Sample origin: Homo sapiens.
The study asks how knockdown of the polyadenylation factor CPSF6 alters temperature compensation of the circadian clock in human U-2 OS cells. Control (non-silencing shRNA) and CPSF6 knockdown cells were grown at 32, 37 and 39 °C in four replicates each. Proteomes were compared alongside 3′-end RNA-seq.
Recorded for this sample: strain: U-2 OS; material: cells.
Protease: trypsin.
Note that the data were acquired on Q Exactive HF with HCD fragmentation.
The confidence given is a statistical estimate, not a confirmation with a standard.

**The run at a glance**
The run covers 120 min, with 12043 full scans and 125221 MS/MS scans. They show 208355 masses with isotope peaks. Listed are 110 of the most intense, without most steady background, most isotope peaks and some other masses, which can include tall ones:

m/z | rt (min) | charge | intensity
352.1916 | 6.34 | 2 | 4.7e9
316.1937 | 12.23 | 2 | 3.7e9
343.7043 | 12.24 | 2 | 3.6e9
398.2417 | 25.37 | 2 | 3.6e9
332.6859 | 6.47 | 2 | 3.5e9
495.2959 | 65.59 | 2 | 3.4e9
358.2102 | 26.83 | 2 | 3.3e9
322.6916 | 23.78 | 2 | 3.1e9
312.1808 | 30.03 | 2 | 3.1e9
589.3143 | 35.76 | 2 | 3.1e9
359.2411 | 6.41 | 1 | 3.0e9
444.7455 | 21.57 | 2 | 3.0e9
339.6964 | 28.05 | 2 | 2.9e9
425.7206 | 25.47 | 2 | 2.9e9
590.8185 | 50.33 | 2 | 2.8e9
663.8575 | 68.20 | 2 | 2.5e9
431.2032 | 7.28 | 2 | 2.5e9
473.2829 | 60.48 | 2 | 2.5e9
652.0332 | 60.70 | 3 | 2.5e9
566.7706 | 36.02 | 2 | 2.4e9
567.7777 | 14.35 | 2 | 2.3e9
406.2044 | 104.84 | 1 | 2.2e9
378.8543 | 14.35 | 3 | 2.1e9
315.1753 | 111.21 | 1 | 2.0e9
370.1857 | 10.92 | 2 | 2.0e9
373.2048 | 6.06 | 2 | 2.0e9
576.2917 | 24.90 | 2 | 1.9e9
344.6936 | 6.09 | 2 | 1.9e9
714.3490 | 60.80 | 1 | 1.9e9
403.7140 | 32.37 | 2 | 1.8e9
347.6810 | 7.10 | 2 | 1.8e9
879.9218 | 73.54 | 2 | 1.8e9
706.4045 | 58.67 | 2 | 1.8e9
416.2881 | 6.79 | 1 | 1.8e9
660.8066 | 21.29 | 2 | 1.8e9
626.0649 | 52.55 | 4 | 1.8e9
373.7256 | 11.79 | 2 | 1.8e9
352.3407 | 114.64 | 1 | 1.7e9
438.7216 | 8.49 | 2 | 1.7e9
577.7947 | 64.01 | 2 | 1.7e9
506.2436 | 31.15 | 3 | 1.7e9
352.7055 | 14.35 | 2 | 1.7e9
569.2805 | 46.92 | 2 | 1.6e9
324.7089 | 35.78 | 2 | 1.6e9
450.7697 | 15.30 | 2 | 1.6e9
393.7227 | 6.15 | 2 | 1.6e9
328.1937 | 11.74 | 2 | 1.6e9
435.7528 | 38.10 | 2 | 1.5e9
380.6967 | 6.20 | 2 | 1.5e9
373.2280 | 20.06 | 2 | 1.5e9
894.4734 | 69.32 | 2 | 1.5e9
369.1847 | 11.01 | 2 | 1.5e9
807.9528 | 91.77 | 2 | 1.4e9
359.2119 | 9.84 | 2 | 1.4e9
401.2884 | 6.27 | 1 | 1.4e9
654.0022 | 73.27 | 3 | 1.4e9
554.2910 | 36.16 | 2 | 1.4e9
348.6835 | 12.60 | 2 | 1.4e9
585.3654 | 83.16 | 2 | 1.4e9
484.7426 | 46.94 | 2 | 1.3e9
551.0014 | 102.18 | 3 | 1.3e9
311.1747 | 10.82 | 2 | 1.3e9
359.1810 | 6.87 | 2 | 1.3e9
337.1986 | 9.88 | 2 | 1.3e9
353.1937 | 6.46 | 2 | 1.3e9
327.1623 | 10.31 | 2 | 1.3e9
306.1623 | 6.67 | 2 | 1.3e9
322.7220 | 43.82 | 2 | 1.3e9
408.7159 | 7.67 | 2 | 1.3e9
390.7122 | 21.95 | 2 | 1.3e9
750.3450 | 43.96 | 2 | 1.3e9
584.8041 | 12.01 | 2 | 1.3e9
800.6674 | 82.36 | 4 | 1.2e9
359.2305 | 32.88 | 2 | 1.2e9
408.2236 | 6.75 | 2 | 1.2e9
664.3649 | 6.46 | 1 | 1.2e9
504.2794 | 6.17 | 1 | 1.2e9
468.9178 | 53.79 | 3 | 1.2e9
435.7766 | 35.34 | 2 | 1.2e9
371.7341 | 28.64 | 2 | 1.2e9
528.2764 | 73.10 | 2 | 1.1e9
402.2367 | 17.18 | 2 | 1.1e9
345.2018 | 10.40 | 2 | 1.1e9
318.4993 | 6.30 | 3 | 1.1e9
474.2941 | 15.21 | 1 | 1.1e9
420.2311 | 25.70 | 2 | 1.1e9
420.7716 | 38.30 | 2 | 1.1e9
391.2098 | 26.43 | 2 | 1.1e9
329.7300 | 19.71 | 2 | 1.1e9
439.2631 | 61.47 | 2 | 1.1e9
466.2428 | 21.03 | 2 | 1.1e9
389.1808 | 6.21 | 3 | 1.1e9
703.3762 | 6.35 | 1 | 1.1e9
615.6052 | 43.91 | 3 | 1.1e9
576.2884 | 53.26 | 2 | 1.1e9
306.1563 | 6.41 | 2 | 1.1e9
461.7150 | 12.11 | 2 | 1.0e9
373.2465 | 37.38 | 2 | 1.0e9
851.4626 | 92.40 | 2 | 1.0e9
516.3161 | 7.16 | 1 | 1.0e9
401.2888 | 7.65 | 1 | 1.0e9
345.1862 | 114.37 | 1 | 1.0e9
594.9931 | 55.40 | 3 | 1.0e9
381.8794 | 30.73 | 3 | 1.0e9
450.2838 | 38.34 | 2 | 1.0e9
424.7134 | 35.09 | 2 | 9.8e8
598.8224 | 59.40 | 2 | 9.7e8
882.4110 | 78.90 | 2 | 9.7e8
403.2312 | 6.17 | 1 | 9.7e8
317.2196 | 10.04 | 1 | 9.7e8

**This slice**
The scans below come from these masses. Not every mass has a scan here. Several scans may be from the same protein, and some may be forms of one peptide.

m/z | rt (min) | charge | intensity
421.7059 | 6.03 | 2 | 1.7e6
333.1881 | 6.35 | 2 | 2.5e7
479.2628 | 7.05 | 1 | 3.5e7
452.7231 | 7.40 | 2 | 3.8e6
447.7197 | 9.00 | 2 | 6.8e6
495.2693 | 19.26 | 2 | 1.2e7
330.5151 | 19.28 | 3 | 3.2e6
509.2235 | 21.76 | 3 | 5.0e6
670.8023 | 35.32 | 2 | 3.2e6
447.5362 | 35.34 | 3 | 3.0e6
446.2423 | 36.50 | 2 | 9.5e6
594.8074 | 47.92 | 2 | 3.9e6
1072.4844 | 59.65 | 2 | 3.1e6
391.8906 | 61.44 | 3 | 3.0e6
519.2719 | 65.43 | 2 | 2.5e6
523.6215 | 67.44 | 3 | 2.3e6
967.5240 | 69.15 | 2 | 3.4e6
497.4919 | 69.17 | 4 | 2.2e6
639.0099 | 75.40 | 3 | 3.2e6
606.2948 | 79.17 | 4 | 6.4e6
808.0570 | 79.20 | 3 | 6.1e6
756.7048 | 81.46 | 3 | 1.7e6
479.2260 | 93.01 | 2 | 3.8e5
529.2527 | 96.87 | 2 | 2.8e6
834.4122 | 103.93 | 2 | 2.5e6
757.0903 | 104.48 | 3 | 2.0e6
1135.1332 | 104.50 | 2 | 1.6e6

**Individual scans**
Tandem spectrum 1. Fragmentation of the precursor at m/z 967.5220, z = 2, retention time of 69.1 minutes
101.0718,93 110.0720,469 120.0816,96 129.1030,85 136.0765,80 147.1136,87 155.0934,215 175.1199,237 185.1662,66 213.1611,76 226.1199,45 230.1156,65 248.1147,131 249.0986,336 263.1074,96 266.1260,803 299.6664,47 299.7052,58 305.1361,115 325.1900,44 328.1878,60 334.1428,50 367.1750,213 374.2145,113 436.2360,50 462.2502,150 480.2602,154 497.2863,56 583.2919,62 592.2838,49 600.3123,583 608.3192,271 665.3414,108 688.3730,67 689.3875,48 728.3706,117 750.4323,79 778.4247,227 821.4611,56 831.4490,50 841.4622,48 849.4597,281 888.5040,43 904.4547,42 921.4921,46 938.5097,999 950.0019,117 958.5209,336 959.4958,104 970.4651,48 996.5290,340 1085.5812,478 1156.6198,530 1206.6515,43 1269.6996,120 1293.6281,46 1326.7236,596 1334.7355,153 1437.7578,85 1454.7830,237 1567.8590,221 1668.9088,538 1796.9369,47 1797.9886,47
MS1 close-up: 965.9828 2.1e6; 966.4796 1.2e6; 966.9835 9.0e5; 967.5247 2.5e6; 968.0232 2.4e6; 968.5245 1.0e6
Peptide: HQTLQGLAFPLQPEAQR
Reliability: almost certain
Fragment ions: immonium Q (101.0718) | immonium H (110.0720) | immonium F (120.0816) | y1 (175.1199) | internal QP (226.1199) | internal QT (230.1156) | b2-H2O (248.1147) | b2-NH3 (249.0986) | b2 (266.1260) | b3 (367.1750) | y3 (374.2145) | b4-H2O (462.2502) | b4 (480.2602) | y5-NH3 (583.2919) | y5 (600.3123) | b5 (608.3192) | b6 (665.3414) | y6 (728.3706) | a7 (750.4323) | b7 (778.4247) | a8 (821.4611) | b8-H2O (831.4490) | y7 (841.4622) | b8 (849.4597) | y8-NH3 (921.4921) | y8 (938.5097) | precursor-H2O²⁺ (958.5209) | b9 (996.5290) | y9 (1085.5812) | y10 (1156.6198) | y11 (1269.6996) | y12 (1326.7236) | b12 (1334.7355) | y13-NH3 (1437.7578) | y13 (1454.7830) | y14 (1567.8590) | y15 (1668.9088)

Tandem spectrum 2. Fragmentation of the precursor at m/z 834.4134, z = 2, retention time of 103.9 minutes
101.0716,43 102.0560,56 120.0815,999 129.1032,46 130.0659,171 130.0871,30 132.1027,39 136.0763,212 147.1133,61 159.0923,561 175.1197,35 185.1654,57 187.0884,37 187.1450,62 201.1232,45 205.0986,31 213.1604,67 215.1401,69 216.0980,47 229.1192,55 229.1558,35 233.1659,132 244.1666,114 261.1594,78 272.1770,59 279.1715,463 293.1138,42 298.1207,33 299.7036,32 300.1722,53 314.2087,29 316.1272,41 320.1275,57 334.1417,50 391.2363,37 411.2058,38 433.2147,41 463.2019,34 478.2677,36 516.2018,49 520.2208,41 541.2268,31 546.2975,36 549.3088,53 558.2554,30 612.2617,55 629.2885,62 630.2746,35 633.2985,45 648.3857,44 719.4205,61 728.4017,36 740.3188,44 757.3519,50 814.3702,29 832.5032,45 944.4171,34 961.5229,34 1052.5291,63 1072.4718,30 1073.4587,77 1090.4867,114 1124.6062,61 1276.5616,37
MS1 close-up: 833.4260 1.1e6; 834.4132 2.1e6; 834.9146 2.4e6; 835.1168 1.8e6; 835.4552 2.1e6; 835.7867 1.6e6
Peptide: LDSQNAQGFEWLFL
Reliability: almost certain
Fragment ions: immonium Q (101.0716) | immonium E (102.0560) | immonium F (120.0815) | y1 (132.1027) | immonium W (159.0923) | a2 (201.1232) | internal GF (205.0986) | internal SQ (216.0980) | b2 (229.1192) | y2-H2O (261.1594) | internal WL-CO (272.1770) | y2 (279.1715) | internal WL (300.1722) | internal GFE (334.1417) | internal FEW (463.2019) | internal GFEW (520.2208) | b5-NH3 (541.2268) | b5 (558.2554) | b6-NH3 (612.2617) | b6 (629.2885) | b7-NH3 (740.3188) | b7 (757.3519) | b8 (814.3702) | b9-NH3 (944.4171) | b10-H2O (1072.4718) | b10-NH3 (1073.4587) | b10 (1090.4867) | b11 (1276.5616)

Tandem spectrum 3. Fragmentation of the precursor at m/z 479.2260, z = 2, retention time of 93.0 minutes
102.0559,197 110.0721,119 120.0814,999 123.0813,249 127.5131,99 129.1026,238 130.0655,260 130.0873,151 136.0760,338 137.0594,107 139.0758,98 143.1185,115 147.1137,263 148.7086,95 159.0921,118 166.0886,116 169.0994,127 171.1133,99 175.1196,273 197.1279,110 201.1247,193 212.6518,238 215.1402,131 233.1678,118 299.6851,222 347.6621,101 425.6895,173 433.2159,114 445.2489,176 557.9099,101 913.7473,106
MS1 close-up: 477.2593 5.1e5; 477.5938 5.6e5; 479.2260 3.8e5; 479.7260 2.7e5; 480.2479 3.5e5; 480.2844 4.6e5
Peptide: not identified

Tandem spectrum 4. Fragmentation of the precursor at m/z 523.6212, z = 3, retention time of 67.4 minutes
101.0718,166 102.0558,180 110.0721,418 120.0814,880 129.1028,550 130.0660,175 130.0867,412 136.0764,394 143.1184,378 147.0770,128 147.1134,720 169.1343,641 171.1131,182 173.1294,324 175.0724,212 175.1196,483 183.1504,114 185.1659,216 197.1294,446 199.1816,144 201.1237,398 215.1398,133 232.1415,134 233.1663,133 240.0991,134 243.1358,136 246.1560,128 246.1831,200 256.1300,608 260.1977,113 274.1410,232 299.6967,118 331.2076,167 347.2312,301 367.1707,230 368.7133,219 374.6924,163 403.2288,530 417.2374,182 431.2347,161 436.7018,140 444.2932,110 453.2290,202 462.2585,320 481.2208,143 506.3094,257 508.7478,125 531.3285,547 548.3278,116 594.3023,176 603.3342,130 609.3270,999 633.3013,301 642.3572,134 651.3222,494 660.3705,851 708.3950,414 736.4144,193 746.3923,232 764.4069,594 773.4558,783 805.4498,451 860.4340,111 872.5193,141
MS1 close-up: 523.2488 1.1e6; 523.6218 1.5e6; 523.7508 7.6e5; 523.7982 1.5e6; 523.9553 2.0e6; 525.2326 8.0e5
Peptide: GGQTHLGLPVFN[Deamidated]TVK
Reliability: almost certain
Fragment ions: immonium Q (101.0718) | immonium H (110.0721) | immonium F (120.0814) | y1-H2O (129.1028) | y1-NH3 (130.0867) | y1 (147.1134) | y2 (246.1831) | y3 (347.2312) | y7²⁺ (403.2288) | b9²⁺ (431.2347) | y4 (462.2585) | b5 (481.2208) | b6 (594.3023) | y5 (609.3270) | b7 (651.3222) | y6 (708.3950) | a8 (736.4144) | b8-H2O (746.3923) | b8 (764.4069) | y7 (805.4498)

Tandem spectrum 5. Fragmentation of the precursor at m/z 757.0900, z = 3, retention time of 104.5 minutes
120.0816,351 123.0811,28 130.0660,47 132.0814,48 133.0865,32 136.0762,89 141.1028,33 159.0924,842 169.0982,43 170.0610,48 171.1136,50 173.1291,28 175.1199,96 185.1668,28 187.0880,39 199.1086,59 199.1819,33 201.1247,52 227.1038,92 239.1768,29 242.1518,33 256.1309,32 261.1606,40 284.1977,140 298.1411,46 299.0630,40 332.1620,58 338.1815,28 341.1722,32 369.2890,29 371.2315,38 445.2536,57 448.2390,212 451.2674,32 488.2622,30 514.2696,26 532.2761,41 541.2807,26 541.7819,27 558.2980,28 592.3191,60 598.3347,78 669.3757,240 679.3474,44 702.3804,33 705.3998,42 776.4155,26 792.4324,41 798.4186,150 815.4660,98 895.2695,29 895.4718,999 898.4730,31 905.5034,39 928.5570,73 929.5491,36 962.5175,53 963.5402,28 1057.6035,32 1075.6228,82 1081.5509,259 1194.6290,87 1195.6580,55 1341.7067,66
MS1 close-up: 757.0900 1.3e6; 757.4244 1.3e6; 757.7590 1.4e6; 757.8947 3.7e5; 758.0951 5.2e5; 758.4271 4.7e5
Peptide: LGLISPAYLFLWPEAFLYR
Reliability: almost certain
Fragment ions: immonium F (120.0816) | immonium Y (136.0762) | internal PA-CO (141.1028) | immonium W (159.0924) | internal PA (169.0982) | b2 (171.1136) | internal IS-CO (173.1291) | y1 (175.1199) | internal PE-CO (199.1086) | internal IS (201.1247) | internal PE (227.1038) | internal SPA (256.1309) | internal LF (261.1606) | b3 (284.1977) | internal PEA (298.1411) | internal PAY (332.1620) | y2 (338.1815) | internal GLIS (371.2315) | y7²⁺ (448.2390) | y3 (451.2674) | y8-H2O²⁺ (532.2761) | y8²⁺ (541.2807) | y8²⁺ 13C (541.7819) | internal PEAFL (558.2980) | internal PAYLF (592.3191) | y4 (598.3347) | y5 (669.3757) | internal PAYLFL (705.3998) | y6 (798.4186) | b8 (815.4660) | y7 (895.4718) | b9 (928.5570) | b10-H2O (1057.6035) | b10 (1075.6228) | y8 (1081.5509) | y9 (1194.6290) | y10 (1341.7067)

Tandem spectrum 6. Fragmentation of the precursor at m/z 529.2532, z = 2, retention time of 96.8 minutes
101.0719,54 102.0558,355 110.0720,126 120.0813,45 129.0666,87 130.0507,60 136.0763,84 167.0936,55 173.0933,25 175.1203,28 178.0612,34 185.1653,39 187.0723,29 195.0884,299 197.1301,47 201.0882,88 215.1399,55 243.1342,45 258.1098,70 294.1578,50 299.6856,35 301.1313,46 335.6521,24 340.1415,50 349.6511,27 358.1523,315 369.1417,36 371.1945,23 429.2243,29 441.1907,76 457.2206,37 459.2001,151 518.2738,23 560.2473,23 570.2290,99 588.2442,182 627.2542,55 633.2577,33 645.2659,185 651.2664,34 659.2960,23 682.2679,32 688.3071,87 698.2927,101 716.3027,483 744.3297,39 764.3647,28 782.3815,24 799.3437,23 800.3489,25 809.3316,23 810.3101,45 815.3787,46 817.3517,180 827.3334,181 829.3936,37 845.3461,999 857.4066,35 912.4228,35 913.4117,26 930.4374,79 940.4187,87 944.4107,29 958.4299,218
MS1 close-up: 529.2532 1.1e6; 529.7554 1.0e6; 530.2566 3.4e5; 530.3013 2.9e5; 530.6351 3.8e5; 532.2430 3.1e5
Peptide: EQLDYYAR
Reliability: less likely
Alternatives: LEYYENAR [less likely]
Fragment ions (first sequence): immonium Q (101.0719) | a1 (102.0558) | immonium Y (136.0763) | y1 (175.1203) | b2 (258.1098) | b3 (371.1945) | y6-H2O (782.3815)

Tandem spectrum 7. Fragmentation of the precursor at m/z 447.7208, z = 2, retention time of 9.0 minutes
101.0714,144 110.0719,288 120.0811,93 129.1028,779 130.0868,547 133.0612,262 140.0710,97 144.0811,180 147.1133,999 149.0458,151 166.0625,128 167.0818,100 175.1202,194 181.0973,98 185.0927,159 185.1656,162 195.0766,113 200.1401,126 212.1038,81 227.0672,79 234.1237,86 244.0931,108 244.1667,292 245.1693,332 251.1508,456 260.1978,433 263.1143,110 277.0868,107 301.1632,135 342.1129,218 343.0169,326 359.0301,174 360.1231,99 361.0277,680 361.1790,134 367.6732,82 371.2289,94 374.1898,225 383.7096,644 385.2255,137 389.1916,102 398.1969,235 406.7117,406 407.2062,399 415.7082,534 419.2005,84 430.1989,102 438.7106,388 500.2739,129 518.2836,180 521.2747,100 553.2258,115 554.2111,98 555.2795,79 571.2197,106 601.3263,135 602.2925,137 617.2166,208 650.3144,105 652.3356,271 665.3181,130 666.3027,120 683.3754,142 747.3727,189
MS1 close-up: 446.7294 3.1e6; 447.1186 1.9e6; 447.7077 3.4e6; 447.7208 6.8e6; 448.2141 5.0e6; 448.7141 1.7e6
Peptide: QTM[Oxidation]EELK
Reliability: almost certain
Fragment ions: a1 (101.0714) | y1-H2O (129.1028) | y1-NH3 (130.0868) | y1 (147.1133) | b2-H2O (212.1038) | y2 (260.1978) | b3-NH3 (360.1231) | y3-H2O (371.2289) | precursor-H2O²⁺ (438.7106) | y4-H2O (500.2739) | y4 (518.2836) | b5-H2O (617.2166) | y5 (665.3181)

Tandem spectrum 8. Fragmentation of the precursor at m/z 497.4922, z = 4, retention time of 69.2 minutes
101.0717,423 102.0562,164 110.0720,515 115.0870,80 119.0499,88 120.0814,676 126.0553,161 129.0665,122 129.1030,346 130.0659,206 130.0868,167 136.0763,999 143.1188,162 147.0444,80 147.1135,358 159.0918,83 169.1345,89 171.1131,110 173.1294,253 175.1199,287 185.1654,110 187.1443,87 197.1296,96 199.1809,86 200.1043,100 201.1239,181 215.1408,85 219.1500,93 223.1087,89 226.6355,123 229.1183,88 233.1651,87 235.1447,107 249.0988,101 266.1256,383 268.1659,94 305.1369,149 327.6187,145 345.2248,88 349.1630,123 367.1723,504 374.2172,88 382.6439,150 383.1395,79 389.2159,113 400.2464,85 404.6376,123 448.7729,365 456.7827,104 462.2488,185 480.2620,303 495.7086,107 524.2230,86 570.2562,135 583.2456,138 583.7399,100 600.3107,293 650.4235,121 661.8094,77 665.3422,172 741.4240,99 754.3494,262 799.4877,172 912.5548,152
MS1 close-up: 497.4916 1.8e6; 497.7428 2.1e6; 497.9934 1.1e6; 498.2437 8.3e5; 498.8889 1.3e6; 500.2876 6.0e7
Peptide: HQTLQGLAFPLQPEAQR + an iron(III) ion in place of three protons (+52.911 Da) (site open)
Reliability: about even
Fragment ions: immonium Q (101.0717) | immonium H (110.0720) | immonium F (120.0814) | y1 (175.1199) | b2-NH3 (249.0988) | b2 (266.1256) | b3-H2O (349.1630) | b3 (367.1723) | y3 (374.2172) | b4-H2O (462.2488) | b4 (480.2620) | y11²⁺ (661.8094) | b6 (665.3422) | y13²⁺ (754.3494)

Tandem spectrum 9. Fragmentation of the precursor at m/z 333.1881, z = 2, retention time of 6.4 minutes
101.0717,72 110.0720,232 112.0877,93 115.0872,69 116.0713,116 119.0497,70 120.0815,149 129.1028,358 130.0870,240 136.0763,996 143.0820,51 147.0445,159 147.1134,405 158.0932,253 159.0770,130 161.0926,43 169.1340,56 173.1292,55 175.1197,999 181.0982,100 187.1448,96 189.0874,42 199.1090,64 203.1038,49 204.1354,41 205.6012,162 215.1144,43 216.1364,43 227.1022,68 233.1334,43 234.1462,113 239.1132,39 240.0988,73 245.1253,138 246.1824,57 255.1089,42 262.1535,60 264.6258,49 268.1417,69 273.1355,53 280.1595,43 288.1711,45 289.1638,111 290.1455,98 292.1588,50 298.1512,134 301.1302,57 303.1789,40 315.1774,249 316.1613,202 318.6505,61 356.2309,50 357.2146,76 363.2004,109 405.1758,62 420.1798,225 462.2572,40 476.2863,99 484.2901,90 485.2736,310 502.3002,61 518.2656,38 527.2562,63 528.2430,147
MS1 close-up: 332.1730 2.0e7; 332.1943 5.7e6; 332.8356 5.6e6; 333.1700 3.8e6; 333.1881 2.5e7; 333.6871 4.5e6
Peptide: unknown

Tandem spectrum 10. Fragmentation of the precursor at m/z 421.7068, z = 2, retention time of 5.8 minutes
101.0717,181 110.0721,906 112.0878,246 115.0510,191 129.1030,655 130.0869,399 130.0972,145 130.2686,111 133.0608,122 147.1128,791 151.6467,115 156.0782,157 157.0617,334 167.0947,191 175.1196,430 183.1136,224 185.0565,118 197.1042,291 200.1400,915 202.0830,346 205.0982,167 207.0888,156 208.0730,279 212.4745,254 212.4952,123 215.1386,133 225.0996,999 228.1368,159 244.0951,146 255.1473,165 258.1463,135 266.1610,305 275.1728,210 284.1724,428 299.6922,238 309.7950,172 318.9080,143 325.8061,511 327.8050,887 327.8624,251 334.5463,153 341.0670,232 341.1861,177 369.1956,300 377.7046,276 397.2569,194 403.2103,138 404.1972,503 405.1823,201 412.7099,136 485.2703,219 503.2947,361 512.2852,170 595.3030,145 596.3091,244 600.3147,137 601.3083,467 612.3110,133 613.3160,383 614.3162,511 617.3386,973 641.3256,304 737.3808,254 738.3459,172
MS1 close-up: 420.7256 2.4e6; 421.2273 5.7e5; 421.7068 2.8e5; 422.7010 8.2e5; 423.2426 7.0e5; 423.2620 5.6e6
Peptide: SNEDLHK
Reliability: almost certain
Fragment ions: immonium H (110.0721) | y1-H2O (129.1030) | y1-NH3 (130.0869) | y1 (147.1128) | b2-NH3 (185.0565) | b2 (202.0830) | y2-H2O (266.1610) | y2 (284.1724) | y3 (397.2569) | y4 (512.2852) | y5 (641.3256) | y6-NH3 (738.3459)

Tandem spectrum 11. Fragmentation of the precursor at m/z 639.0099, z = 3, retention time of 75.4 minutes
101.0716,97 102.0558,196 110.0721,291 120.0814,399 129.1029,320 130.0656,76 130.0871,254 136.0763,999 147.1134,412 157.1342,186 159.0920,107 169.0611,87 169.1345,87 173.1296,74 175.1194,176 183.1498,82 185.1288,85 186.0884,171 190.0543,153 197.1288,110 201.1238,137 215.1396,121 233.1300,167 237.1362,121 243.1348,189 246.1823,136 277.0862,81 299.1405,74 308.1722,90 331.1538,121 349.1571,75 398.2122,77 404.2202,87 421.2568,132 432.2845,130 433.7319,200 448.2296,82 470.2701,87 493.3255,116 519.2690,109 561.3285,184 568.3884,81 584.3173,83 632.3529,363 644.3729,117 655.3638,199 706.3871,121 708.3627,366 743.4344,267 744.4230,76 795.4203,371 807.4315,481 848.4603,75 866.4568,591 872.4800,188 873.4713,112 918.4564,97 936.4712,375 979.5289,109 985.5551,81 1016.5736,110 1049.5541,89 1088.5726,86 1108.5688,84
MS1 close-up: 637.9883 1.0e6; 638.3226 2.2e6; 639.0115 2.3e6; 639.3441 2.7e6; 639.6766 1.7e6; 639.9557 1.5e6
Peptide: NPHVALYALEVM[Oxidation]ESVVK
Reliability: almost certain
Fragment ions: immonium E (102.0558) | immonium H (110.0721) | y1-H2O (129.1029) | y1-NH3 (130.0871) | immonium Y (136.0763) | y1 (147.1134) | internal AL-CO (157.1342) | y3²⁺ (173.1296) | internal AL (185.1288) | internal LE-CO (215.1396) | internal HV (237.1362) | internal LE (243.1348) | y2 (246.1823) | internal M[Oxidation]E (277.0862) | b6-NH3²⁺ (308.1722) | b3-H2O (331.1538) | b7²⁺ (398.2122) | y7²⁺ (404.2202) | internal HVAL (421.2568) | y4 (432.2845) | b8²⁺ (433.7319) | b4 (448.2296) | b5 (519.2690) | y5 (561.3285) | b6 (632.3529) | y6 (708.3627) | y7-CH4SO (743.4344) | b7 (795.4203) | y7 (807.4315) | b8 (866.4568) | y8-CH4SO (872.4800) | y8-H2O (918.4564) | y8 (936.4712) | b9 (979.5289) | y9-CH4SO (985.5551) | y9 (1049.5541) | b10 (1108.5688)

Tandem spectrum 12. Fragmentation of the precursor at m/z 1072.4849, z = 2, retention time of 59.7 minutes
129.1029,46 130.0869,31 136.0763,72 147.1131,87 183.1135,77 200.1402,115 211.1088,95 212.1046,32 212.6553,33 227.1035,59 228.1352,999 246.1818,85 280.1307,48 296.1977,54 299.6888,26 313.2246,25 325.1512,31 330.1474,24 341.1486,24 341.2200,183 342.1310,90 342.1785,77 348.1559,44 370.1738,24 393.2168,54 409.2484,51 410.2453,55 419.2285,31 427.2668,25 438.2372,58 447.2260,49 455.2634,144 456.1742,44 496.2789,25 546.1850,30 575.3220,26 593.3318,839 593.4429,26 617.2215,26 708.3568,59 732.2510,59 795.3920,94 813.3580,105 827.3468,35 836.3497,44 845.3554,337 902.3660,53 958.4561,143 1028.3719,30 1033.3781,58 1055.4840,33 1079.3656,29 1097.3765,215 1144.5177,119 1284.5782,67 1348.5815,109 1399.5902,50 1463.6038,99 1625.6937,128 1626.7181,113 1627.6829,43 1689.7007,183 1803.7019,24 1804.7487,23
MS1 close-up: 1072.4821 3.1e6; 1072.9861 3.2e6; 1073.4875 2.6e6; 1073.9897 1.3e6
Peptide: LNINPEDGM[Oxidation]ADYSDPSYVK
Reliability: almost certain
Fragment ions: y1-H2O (129.1029) | y1-NH3 (130.0869) | immonium Y (136.0763) | y1 (147.1131) | a2 (200.1402) | b2-NH3 (211.1088) | internal NP (212.1046) | internal PE (227.1035) | b2 (228.1352) | y2 (246.1818) | a3 (313.2246) | internal PSY-H2O (330.1474) | internal NPE (341.1486) | b3 (341.2200) | internal PED (342.1310) | internal NIN (342.1785) | internal PSY (348.1559) | y3 (409.2484) | a4 (427.2668) | b4-NH3 (438.2372) | internal PSYV (447.2260) | b4 (455.2634) | internal NPED (456.1742) | y4 (496.2789) | internal PEDGM[Oxidation] (546.1850) | y5-H2O (575.3220) | y5 (593.3318) | internal PEDGM[Oxidation]A (617.2215) | y6 (708.3568) | y7 (795.3920) | y15-CH4SO²⁺ (813.3580) | y15-H2O²⁺ (836.3497) | y15²⁺ (845.3554) | y8 (958.4561) | y10 (1144.5177) | y12-CH4SO (1284.5782) | y12 (1348.5815) | y13 (1463.6038) | y15-CH4SO (1625.6937) | y15 (1689.7007)

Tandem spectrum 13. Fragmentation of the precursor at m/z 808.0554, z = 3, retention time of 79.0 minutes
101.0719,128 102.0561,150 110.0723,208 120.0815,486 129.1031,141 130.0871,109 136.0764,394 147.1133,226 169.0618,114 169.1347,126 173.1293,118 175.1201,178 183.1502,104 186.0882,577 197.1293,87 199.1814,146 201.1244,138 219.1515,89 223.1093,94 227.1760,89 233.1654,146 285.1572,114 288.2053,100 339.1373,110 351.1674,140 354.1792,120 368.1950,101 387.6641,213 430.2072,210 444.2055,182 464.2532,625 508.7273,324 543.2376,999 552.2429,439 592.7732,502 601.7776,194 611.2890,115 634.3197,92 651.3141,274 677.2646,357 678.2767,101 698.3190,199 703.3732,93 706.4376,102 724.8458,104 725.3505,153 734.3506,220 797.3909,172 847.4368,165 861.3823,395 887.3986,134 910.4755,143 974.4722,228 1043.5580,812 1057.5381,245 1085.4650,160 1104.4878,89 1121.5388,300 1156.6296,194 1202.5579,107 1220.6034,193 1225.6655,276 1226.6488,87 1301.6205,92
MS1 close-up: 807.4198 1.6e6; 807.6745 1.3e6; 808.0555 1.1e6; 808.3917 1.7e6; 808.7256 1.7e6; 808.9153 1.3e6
Peptide: HTHEGDPLESVVFIYSM[Oxidation]PGYK
Reliability: almost certain
Fragment ions: immonium E (102.0561) | immonium H (110.0723) | immonium F (120.0815) | y1-H2O (129.1031) | y1-NH3 (130.0871) | immonium Y (136.0764) | y1 (147.1133) | b6²⁺ (339.1373) | b7²⁺ (387.6641) | b8²⁺ (444.2055) | y4 (464.2532) | b9²⁺ (508.7273) | b10-H2O²⁺ (543.2376) | b10²⁺ (552.2429) | b11-H2O²⁺ (592.7732) | b11²⁺ (601.7776) | y5 (611.2890) | y6-CH4SO (634.3197) | b12²⁺ (651.3141) | b6 (677.2646) | y6 (698.3190) | b13²⁺ (724.8458) | b13²⁺ 13C (725.3505) | y7-CH4SO (797.3909) | y7 (861.3823) | b8 (887.3986) | y8-CH4SO (910.4755) | y8 (974.4722) | y9-CH4SO (1057.5381) | b10-H2O (1085.4650) | y9 (1121.5388) | b11 (1202.5579) | y10 (1220.6034) | b12 (1301.6205)

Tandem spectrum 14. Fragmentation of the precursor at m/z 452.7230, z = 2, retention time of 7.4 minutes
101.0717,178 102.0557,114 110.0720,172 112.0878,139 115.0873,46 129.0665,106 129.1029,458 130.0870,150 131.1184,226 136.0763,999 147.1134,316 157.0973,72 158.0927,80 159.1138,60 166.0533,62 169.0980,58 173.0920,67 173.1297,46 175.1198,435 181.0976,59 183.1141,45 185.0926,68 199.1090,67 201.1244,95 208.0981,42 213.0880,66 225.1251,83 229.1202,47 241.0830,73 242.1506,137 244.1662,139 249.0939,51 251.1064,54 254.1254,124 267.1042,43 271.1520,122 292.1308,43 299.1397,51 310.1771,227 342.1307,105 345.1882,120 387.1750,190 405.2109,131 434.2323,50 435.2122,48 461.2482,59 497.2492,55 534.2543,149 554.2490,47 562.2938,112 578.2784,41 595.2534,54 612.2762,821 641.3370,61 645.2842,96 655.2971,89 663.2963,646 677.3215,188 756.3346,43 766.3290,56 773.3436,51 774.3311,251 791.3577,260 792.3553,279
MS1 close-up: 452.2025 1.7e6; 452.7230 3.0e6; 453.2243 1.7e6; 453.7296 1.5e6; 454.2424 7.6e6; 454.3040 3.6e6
Peptide: IQEETER
Reliability: almost certain
Fragment ions: immonium Q (101.0717) | immonium E (102.0557) | immonium R-NH3 (112.0878) | y1-NH3 (158.0927) | y1 (175.1198) | b2-NH3 (225.1251) | b2 (242.1506) | y6-H2O²⁺ (387.1750) | y3 (405.2109) | y4 (534.2543) | y5-H2O (645.2842) | y5 (663.2963) | y6-H2O (773.3436) | y6-NH3 (774.3311) | y6 (791.3577)

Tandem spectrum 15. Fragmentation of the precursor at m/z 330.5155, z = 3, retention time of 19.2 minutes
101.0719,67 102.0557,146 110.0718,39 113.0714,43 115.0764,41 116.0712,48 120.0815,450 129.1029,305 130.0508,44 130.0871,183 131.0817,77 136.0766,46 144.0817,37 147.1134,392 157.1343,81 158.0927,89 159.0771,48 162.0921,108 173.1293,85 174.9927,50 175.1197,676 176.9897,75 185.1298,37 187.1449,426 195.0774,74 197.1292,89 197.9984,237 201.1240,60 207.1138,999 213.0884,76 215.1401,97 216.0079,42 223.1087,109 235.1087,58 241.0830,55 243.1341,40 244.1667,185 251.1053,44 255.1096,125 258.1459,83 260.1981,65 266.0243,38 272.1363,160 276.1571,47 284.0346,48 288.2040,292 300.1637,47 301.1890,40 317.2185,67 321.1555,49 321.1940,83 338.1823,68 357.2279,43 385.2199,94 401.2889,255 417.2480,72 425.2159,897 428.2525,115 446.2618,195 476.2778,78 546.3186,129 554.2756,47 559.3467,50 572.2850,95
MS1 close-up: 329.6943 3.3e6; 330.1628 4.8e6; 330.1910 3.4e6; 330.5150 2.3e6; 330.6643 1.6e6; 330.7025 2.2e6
Peptide: DRIESLEK
Reliability: highly likely
Fragment ions: immonium E (102.0557) | y1-H2O (129.1029) | y1-NH3 (130.0871) | y1 (147.1134) | b2-NH3 (255.1096) | y2-H2O (258.1459) | b2 (272.1363) | y2 (276.1571) | a3 (357.2279) | b3 (385.2199) | y4 (476.2778)

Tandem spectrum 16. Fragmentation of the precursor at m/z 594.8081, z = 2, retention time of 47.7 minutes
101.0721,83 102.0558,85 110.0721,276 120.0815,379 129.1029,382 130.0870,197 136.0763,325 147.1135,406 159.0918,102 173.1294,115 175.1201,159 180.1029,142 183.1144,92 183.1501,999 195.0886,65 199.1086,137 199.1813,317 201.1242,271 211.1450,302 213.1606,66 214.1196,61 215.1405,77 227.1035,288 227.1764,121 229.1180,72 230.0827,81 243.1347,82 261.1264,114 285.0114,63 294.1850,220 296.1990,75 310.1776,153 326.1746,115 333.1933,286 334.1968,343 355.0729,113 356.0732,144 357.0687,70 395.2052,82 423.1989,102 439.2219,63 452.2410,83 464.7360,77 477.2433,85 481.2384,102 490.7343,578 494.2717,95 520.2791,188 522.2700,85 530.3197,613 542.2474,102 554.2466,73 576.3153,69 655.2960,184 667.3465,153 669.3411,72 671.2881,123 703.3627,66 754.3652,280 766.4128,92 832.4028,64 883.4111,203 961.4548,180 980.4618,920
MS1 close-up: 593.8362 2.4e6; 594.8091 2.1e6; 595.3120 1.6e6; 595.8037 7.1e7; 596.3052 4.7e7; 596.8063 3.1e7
Peptide: VEGHVFPEFK
Reliability: almost certain
Fragment ions: immonium E (102.0558) | immonium H (110.0721) | immonium F (120.0815) | y1-H2O (129.1029) | y1-NH3 (130.0870) | y1 (147.1135) | a2 (201.1242) | b2 (229.1180) | y2 (294.1850) | a4 (395.2052) | b4 (423.1989) | b8-H2O²⁺ (439.2219) | y7²⁺ (452.2410) | a5 (494.2717) | y4 (520.2791) | b5 (522.2700) | y5 (667.3465) | b6 (669.3411) | y6 (766.4128)

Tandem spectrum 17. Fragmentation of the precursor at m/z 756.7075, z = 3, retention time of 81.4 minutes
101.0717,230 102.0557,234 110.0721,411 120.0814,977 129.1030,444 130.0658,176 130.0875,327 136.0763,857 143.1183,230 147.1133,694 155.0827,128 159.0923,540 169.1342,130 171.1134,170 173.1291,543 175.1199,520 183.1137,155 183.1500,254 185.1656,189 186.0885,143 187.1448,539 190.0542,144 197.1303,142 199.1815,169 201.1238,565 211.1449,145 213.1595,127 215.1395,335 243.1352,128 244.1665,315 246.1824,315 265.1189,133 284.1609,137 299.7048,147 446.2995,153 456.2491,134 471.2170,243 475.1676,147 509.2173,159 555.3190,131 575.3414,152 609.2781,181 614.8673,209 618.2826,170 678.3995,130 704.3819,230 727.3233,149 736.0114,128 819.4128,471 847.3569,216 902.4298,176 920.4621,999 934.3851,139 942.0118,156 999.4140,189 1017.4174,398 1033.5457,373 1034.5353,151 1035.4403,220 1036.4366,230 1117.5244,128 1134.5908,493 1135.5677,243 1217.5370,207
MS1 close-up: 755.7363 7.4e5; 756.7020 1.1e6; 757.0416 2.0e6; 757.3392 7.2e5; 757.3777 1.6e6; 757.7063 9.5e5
Peptide: WFHFNDSTVTLTDEETVVK
Reliability: almost certain
Fragment ions: immonium E (102.0557) | immonium H (110.0721) | immonium F (120.0814) | y1-H2O (129.1030) | y1-NH3 (130.0875) | y1 (147.1133) | immonium W (159.0923) | y3²⁺ (173.1291) | internal TV-H2O (183.1137) | internal TV (201.1238) | y4-NH3²⁺ (215.1395) | y2 (246.1824) | y4 (446.2995) | b3 (471.2170) | internal TDEE (475.1676) | b8-H2O²⁺ (509.2173) | y5 (575.3414) | b10-H2O²⁺ (609.2781) | b4 (618.2826) | y6 (704.3819) | y7 (819.4128) | b6 (847.3569) | y8 (920.4621) | b7 (934.3851) | b8-H2O (1017.4174) | y9 (1033.5457) | b8 (1035.4403) | b8 13C (1036.4366) | y10 (1134.5908) | b10-H2O (1217.5370)

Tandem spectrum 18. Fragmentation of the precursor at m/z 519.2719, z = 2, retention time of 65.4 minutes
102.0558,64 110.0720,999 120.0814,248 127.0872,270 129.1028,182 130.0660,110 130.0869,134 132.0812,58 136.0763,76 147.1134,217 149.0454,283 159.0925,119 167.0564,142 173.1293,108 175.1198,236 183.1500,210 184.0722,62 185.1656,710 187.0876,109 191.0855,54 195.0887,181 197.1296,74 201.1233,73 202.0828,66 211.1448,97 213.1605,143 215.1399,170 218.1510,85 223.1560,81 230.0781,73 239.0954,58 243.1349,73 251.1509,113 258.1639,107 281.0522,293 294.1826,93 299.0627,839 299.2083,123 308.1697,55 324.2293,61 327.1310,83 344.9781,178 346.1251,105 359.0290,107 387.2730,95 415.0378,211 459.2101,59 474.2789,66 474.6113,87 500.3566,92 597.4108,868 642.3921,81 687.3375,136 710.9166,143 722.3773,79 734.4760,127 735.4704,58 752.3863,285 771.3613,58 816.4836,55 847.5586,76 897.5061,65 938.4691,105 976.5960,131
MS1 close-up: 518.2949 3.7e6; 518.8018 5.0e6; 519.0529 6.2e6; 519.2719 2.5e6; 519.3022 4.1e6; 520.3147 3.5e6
Peptide: VWSEELFK
Reliability: highly likely
Fragment ions: immonium E (102.0558) | immonium F (120.0814) | y1-H2O (129.1028) | y1-NH3 (130.0869) | y1 (147.1134) | immonium W (159.0925) | a2 (258.1639) | y2 (294.1826) | y6 (752.3863) | y7 (938.4691)
Another precursor seems to contribute: VINDPIHGHIELHPLLVR/4 at m/z 518.80, with y1 (175.1198) | b2 (213.1605) | y3 (387.2730) | y4 (500.3566) | y5 (597.4108) | y8 (976.5960)

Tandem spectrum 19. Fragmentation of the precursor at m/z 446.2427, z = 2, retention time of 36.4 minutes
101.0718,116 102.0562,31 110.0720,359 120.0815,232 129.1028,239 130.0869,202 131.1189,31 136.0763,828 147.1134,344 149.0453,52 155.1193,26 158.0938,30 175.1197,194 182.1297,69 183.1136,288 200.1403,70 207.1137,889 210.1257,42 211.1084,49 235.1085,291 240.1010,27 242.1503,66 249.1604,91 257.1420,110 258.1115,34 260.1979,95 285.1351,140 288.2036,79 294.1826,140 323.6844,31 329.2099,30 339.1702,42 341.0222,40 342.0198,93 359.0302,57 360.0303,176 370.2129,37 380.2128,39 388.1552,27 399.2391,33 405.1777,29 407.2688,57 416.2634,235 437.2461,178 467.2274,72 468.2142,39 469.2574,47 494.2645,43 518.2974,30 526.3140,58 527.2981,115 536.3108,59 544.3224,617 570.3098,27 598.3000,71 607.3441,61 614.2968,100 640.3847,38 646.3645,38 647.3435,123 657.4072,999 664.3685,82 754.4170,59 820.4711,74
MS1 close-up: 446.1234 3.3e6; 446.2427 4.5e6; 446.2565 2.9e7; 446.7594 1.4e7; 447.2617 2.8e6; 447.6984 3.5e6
Peptide: LFAHEFK
Reliability: highly likely
Fragment ions: immonium E (102.0562) | immonium H (110.0720) | immonium F (120.0815) | y1-H2O (129.1028) | y1-NH3 (130.0869) | y1 (147.1134) | y2 (294.1826) | b4 (469.2574) | b5 (598.3000) | y5-NH3 (614.2968)

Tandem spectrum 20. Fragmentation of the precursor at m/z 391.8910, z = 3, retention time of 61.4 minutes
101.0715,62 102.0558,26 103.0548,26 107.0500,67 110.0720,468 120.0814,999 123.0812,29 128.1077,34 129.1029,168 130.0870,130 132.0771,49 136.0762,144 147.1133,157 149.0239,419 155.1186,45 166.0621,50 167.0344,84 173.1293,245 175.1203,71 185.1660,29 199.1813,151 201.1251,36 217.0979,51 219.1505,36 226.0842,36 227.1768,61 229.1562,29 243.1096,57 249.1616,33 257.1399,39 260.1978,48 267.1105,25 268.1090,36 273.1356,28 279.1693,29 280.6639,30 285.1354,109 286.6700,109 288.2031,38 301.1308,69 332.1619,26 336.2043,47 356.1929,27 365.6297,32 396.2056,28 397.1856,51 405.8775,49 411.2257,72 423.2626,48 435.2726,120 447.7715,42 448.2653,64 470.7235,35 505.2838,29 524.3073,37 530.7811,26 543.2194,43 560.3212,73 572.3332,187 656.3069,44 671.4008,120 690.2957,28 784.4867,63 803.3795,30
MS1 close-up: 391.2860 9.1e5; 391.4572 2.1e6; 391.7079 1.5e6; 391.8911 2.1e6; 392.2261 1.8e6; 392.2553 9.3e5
Peptide: FNQLVHFLR
Reliability: almost certain
Fragment ions: immonium Q (101.0715) | immonium H (110.0720) | immonium F (120.0814) | y1 (175.1203) | internal NQ (243.1096) | internal HF-CO (257.1399) | internal HF (285.1354) | y4²⁺ (286.6700) | y2 (288.2031) | y5²⁺ (336.2043) | internal NQL (356.1929) | y3 (435.2726) | y7-NH3²⁺ (448.2653) | y8-NH3²⁺ (505.2838) | y4 (572.3332) | y5 (671.4008) | y6 (784.4867)

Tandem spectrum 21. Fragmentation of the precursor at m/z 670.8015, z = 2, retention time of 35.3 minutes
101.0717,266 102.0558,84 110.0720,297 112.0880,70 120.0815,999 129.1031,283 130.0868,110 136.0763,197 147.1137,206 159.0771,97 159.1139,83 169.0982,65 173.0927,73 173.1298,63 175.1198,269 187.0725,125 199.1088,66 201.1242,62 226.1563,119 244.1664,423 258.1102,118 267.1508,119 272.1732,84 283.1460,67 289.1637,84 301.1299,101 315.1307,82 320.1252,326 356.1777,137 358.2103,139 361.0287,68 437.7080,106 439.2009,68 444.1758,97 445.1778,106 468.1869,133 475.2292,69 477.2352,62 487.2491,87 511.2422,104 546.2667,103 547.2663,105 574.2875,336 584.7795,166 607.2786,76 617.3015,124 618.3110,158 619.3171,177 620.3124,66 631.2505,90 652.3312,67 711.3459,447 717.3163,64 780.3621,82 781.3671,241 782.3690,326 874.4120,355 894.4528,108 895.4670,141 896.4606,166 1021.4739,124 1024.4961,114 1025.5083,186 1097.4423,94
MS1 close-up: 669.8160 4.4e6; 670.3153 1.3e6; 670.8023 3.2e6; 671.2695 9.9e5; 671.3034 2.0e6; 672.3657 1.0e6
Peptide: GDFFYHSENPK
Reliability: almost certain
Fragment ions: immonium E (102.0558) | immonium H (110.0720) | immonium F (120.0815) | y1-H2O (129.1031) | y1-NH3 (130.0868) | immonium Y (136.0763) | y1 (147.1137) | y2-H2O (226.1563) | y2 (244.1664) | internal YH (301.1299) | b3 (320.1252) | y6²⁺ (356.1777) | y3 (358.2103) | y7²⁺ (437.7080) | internal HSEN (468.1869) | y4 (487.2491) | y8²⁺ (511.2422) | y5 (574.2875) | y9²⁺ (584.7795) | y6 (711.3459) | y7 (874.4120) | y8 (1021.4739) | b9 (1097.4423)

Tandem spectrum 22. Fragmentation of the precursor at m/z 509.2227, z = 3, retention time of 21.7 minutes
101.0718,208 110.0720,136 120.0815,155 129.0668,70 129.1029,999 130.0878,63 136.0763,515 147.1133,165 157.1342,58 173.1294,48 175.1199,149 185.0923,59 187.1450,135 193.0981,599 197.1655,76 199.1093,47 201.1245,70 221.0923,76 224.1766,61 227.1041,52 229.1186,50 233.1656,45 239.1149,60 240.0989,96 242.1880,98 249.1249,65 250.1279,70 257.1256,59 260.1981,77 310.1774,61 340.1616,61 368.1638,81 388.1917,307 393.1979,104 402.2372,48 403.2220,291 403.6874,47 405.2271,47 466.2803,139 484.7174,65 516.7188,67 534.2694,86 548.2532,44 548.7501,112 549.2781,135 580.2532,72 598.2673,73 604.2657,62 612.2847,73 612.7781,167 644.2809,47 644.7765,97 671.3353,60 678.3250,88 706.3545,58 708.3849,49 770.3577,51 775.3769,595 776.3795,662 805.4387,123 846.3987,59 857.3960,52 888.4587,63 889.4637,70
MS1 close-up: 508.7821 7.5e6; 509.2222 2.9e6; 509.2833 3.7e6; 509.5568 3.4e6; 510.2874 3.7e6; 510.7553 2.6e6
Peptide: GYQQQDAHEFM[Oxidation]R
Reliability: highly likely
Fragment ions: immonium Q (101.0718) | immonium H (110.0720) | immonium F (120.0815) | immonium Y (136.0763) | y1 (175.1199) | a2 (193.0981) | b2 (221.0923) | y5²⁺ (368.1638) | y6²⁺ (403.6874) | y3-CH4SO (405.2271) | y8-NH3²⁺ (516.7188) | y4-CH4SO (534.2694) | y4-H2O (580.2532) | y4 (598.2673) | y10-H2O²⁺ (644.2809) | y10-NH3²⁺ (644.7765) | y7-CH4SO (857.3960)

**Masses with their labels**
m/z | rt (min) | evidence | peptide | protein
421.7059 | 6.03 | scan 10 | SNEDLHK | MRPL47
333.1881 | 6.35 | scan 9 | unknown | -
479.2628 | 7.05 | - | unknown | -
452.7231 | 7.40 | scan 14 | IQEETER | TCIRG1
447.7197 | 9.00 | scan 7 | QTM[Oxidation]EELK | HGS
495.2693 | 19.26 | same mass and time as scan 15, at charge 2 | DRIESLEK | CDC5L
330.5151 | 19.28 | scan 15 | DRIESLEK | CDC5L
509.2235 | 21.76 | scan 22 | GYQQQDAHEFM[Oxidation]R | USP3
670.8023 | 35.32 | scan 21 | GDFFYHSENPK | TMEM43
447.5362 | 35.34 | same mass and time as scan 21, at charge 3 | GDFFYHSENPK | TMEM43
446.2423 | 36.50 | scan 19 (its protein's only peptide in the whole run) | LFAHEFK | FREM3 (rests on one peptide)
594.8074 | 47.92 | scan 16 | VEGHVFPEFK | HGS
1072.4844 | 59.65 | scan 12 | LNINPEDGM[Oxidation]ADYSDPSYVK | CDC5L
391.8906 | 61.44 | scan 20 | FNQLVHFLR | DDX55
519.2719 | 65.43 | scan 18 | VWSEELFK | PLCB3
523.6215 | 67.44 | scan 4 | GGQTHLGLPVFN[Deamidated]TVK | SUCLG1
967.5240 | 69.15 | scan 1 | HQTLQGLAFPLQPEAQR | TWF2
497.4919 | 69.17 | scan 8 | HQTLQGLAFPLQPEAQR, carrying an iron(III) ion in place of three protons (+52.911 Da) at an undetermined site (only a guess) | TWF2, if the peptide is right
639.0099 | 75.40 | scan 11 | NPHVALYALEVM[Oxidation]ESVVK | HGS
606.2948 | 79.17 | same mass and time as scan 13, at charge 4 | HTHEGDPLESVVFIYSM[Oxidation]PGYK | TWF2
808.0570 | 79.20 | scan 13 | HTHEGDPLESVVFIYSM[Oxidation]PGYK | TWF2
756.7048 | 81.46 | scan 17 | WFHFNDSTVTLTDEETVVK | USP3
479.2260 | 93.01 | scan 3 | unknown | -
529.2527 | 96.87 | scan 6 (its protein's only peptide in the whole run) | EQLDYYAR (only a guess) | AOPEP, if the peptide is right (rests on one peptide)
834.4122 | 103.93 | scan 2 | LDSQNAQGFEWLFL | TWF2
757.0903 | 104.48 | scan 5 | LGLISPAYLFLWPEAFLYR | DERL1
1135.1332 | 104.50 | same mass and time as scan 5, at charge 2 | LGLISPAYLFLWPEAFLYR | DERL1

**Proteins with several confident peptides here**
- Scans 1, 2 and 13: 3 peptides of Twinfilin-2 (TWF2, Q6IBS0). These scans cover residues 73-86, 172-188 and 243-263 of its 349 residues. Scan 8 may belong here too.
- Scans 7, 11 and 16: 3 peptides of Hepatocyte growth factor-regulated tyrosine kinase substrate (HGS, O14964). These scans cover residues 57-73, 87-93 and 137-146 of its 777 residues.
- Scans 12 and 15: 2 peptides of Cell division cycle 5-like protein (CDC5L, Q99459). These scans cover residues 448-466 and 687-694 of its 802 residues.
- Scans 17 and 22: 2 peptides of Ubiquitin carboxyl-terminal hydrolase 3 (USP3, Q9Y6I4). These scans cover residues 255-266 and 482-500 of its 520 residues.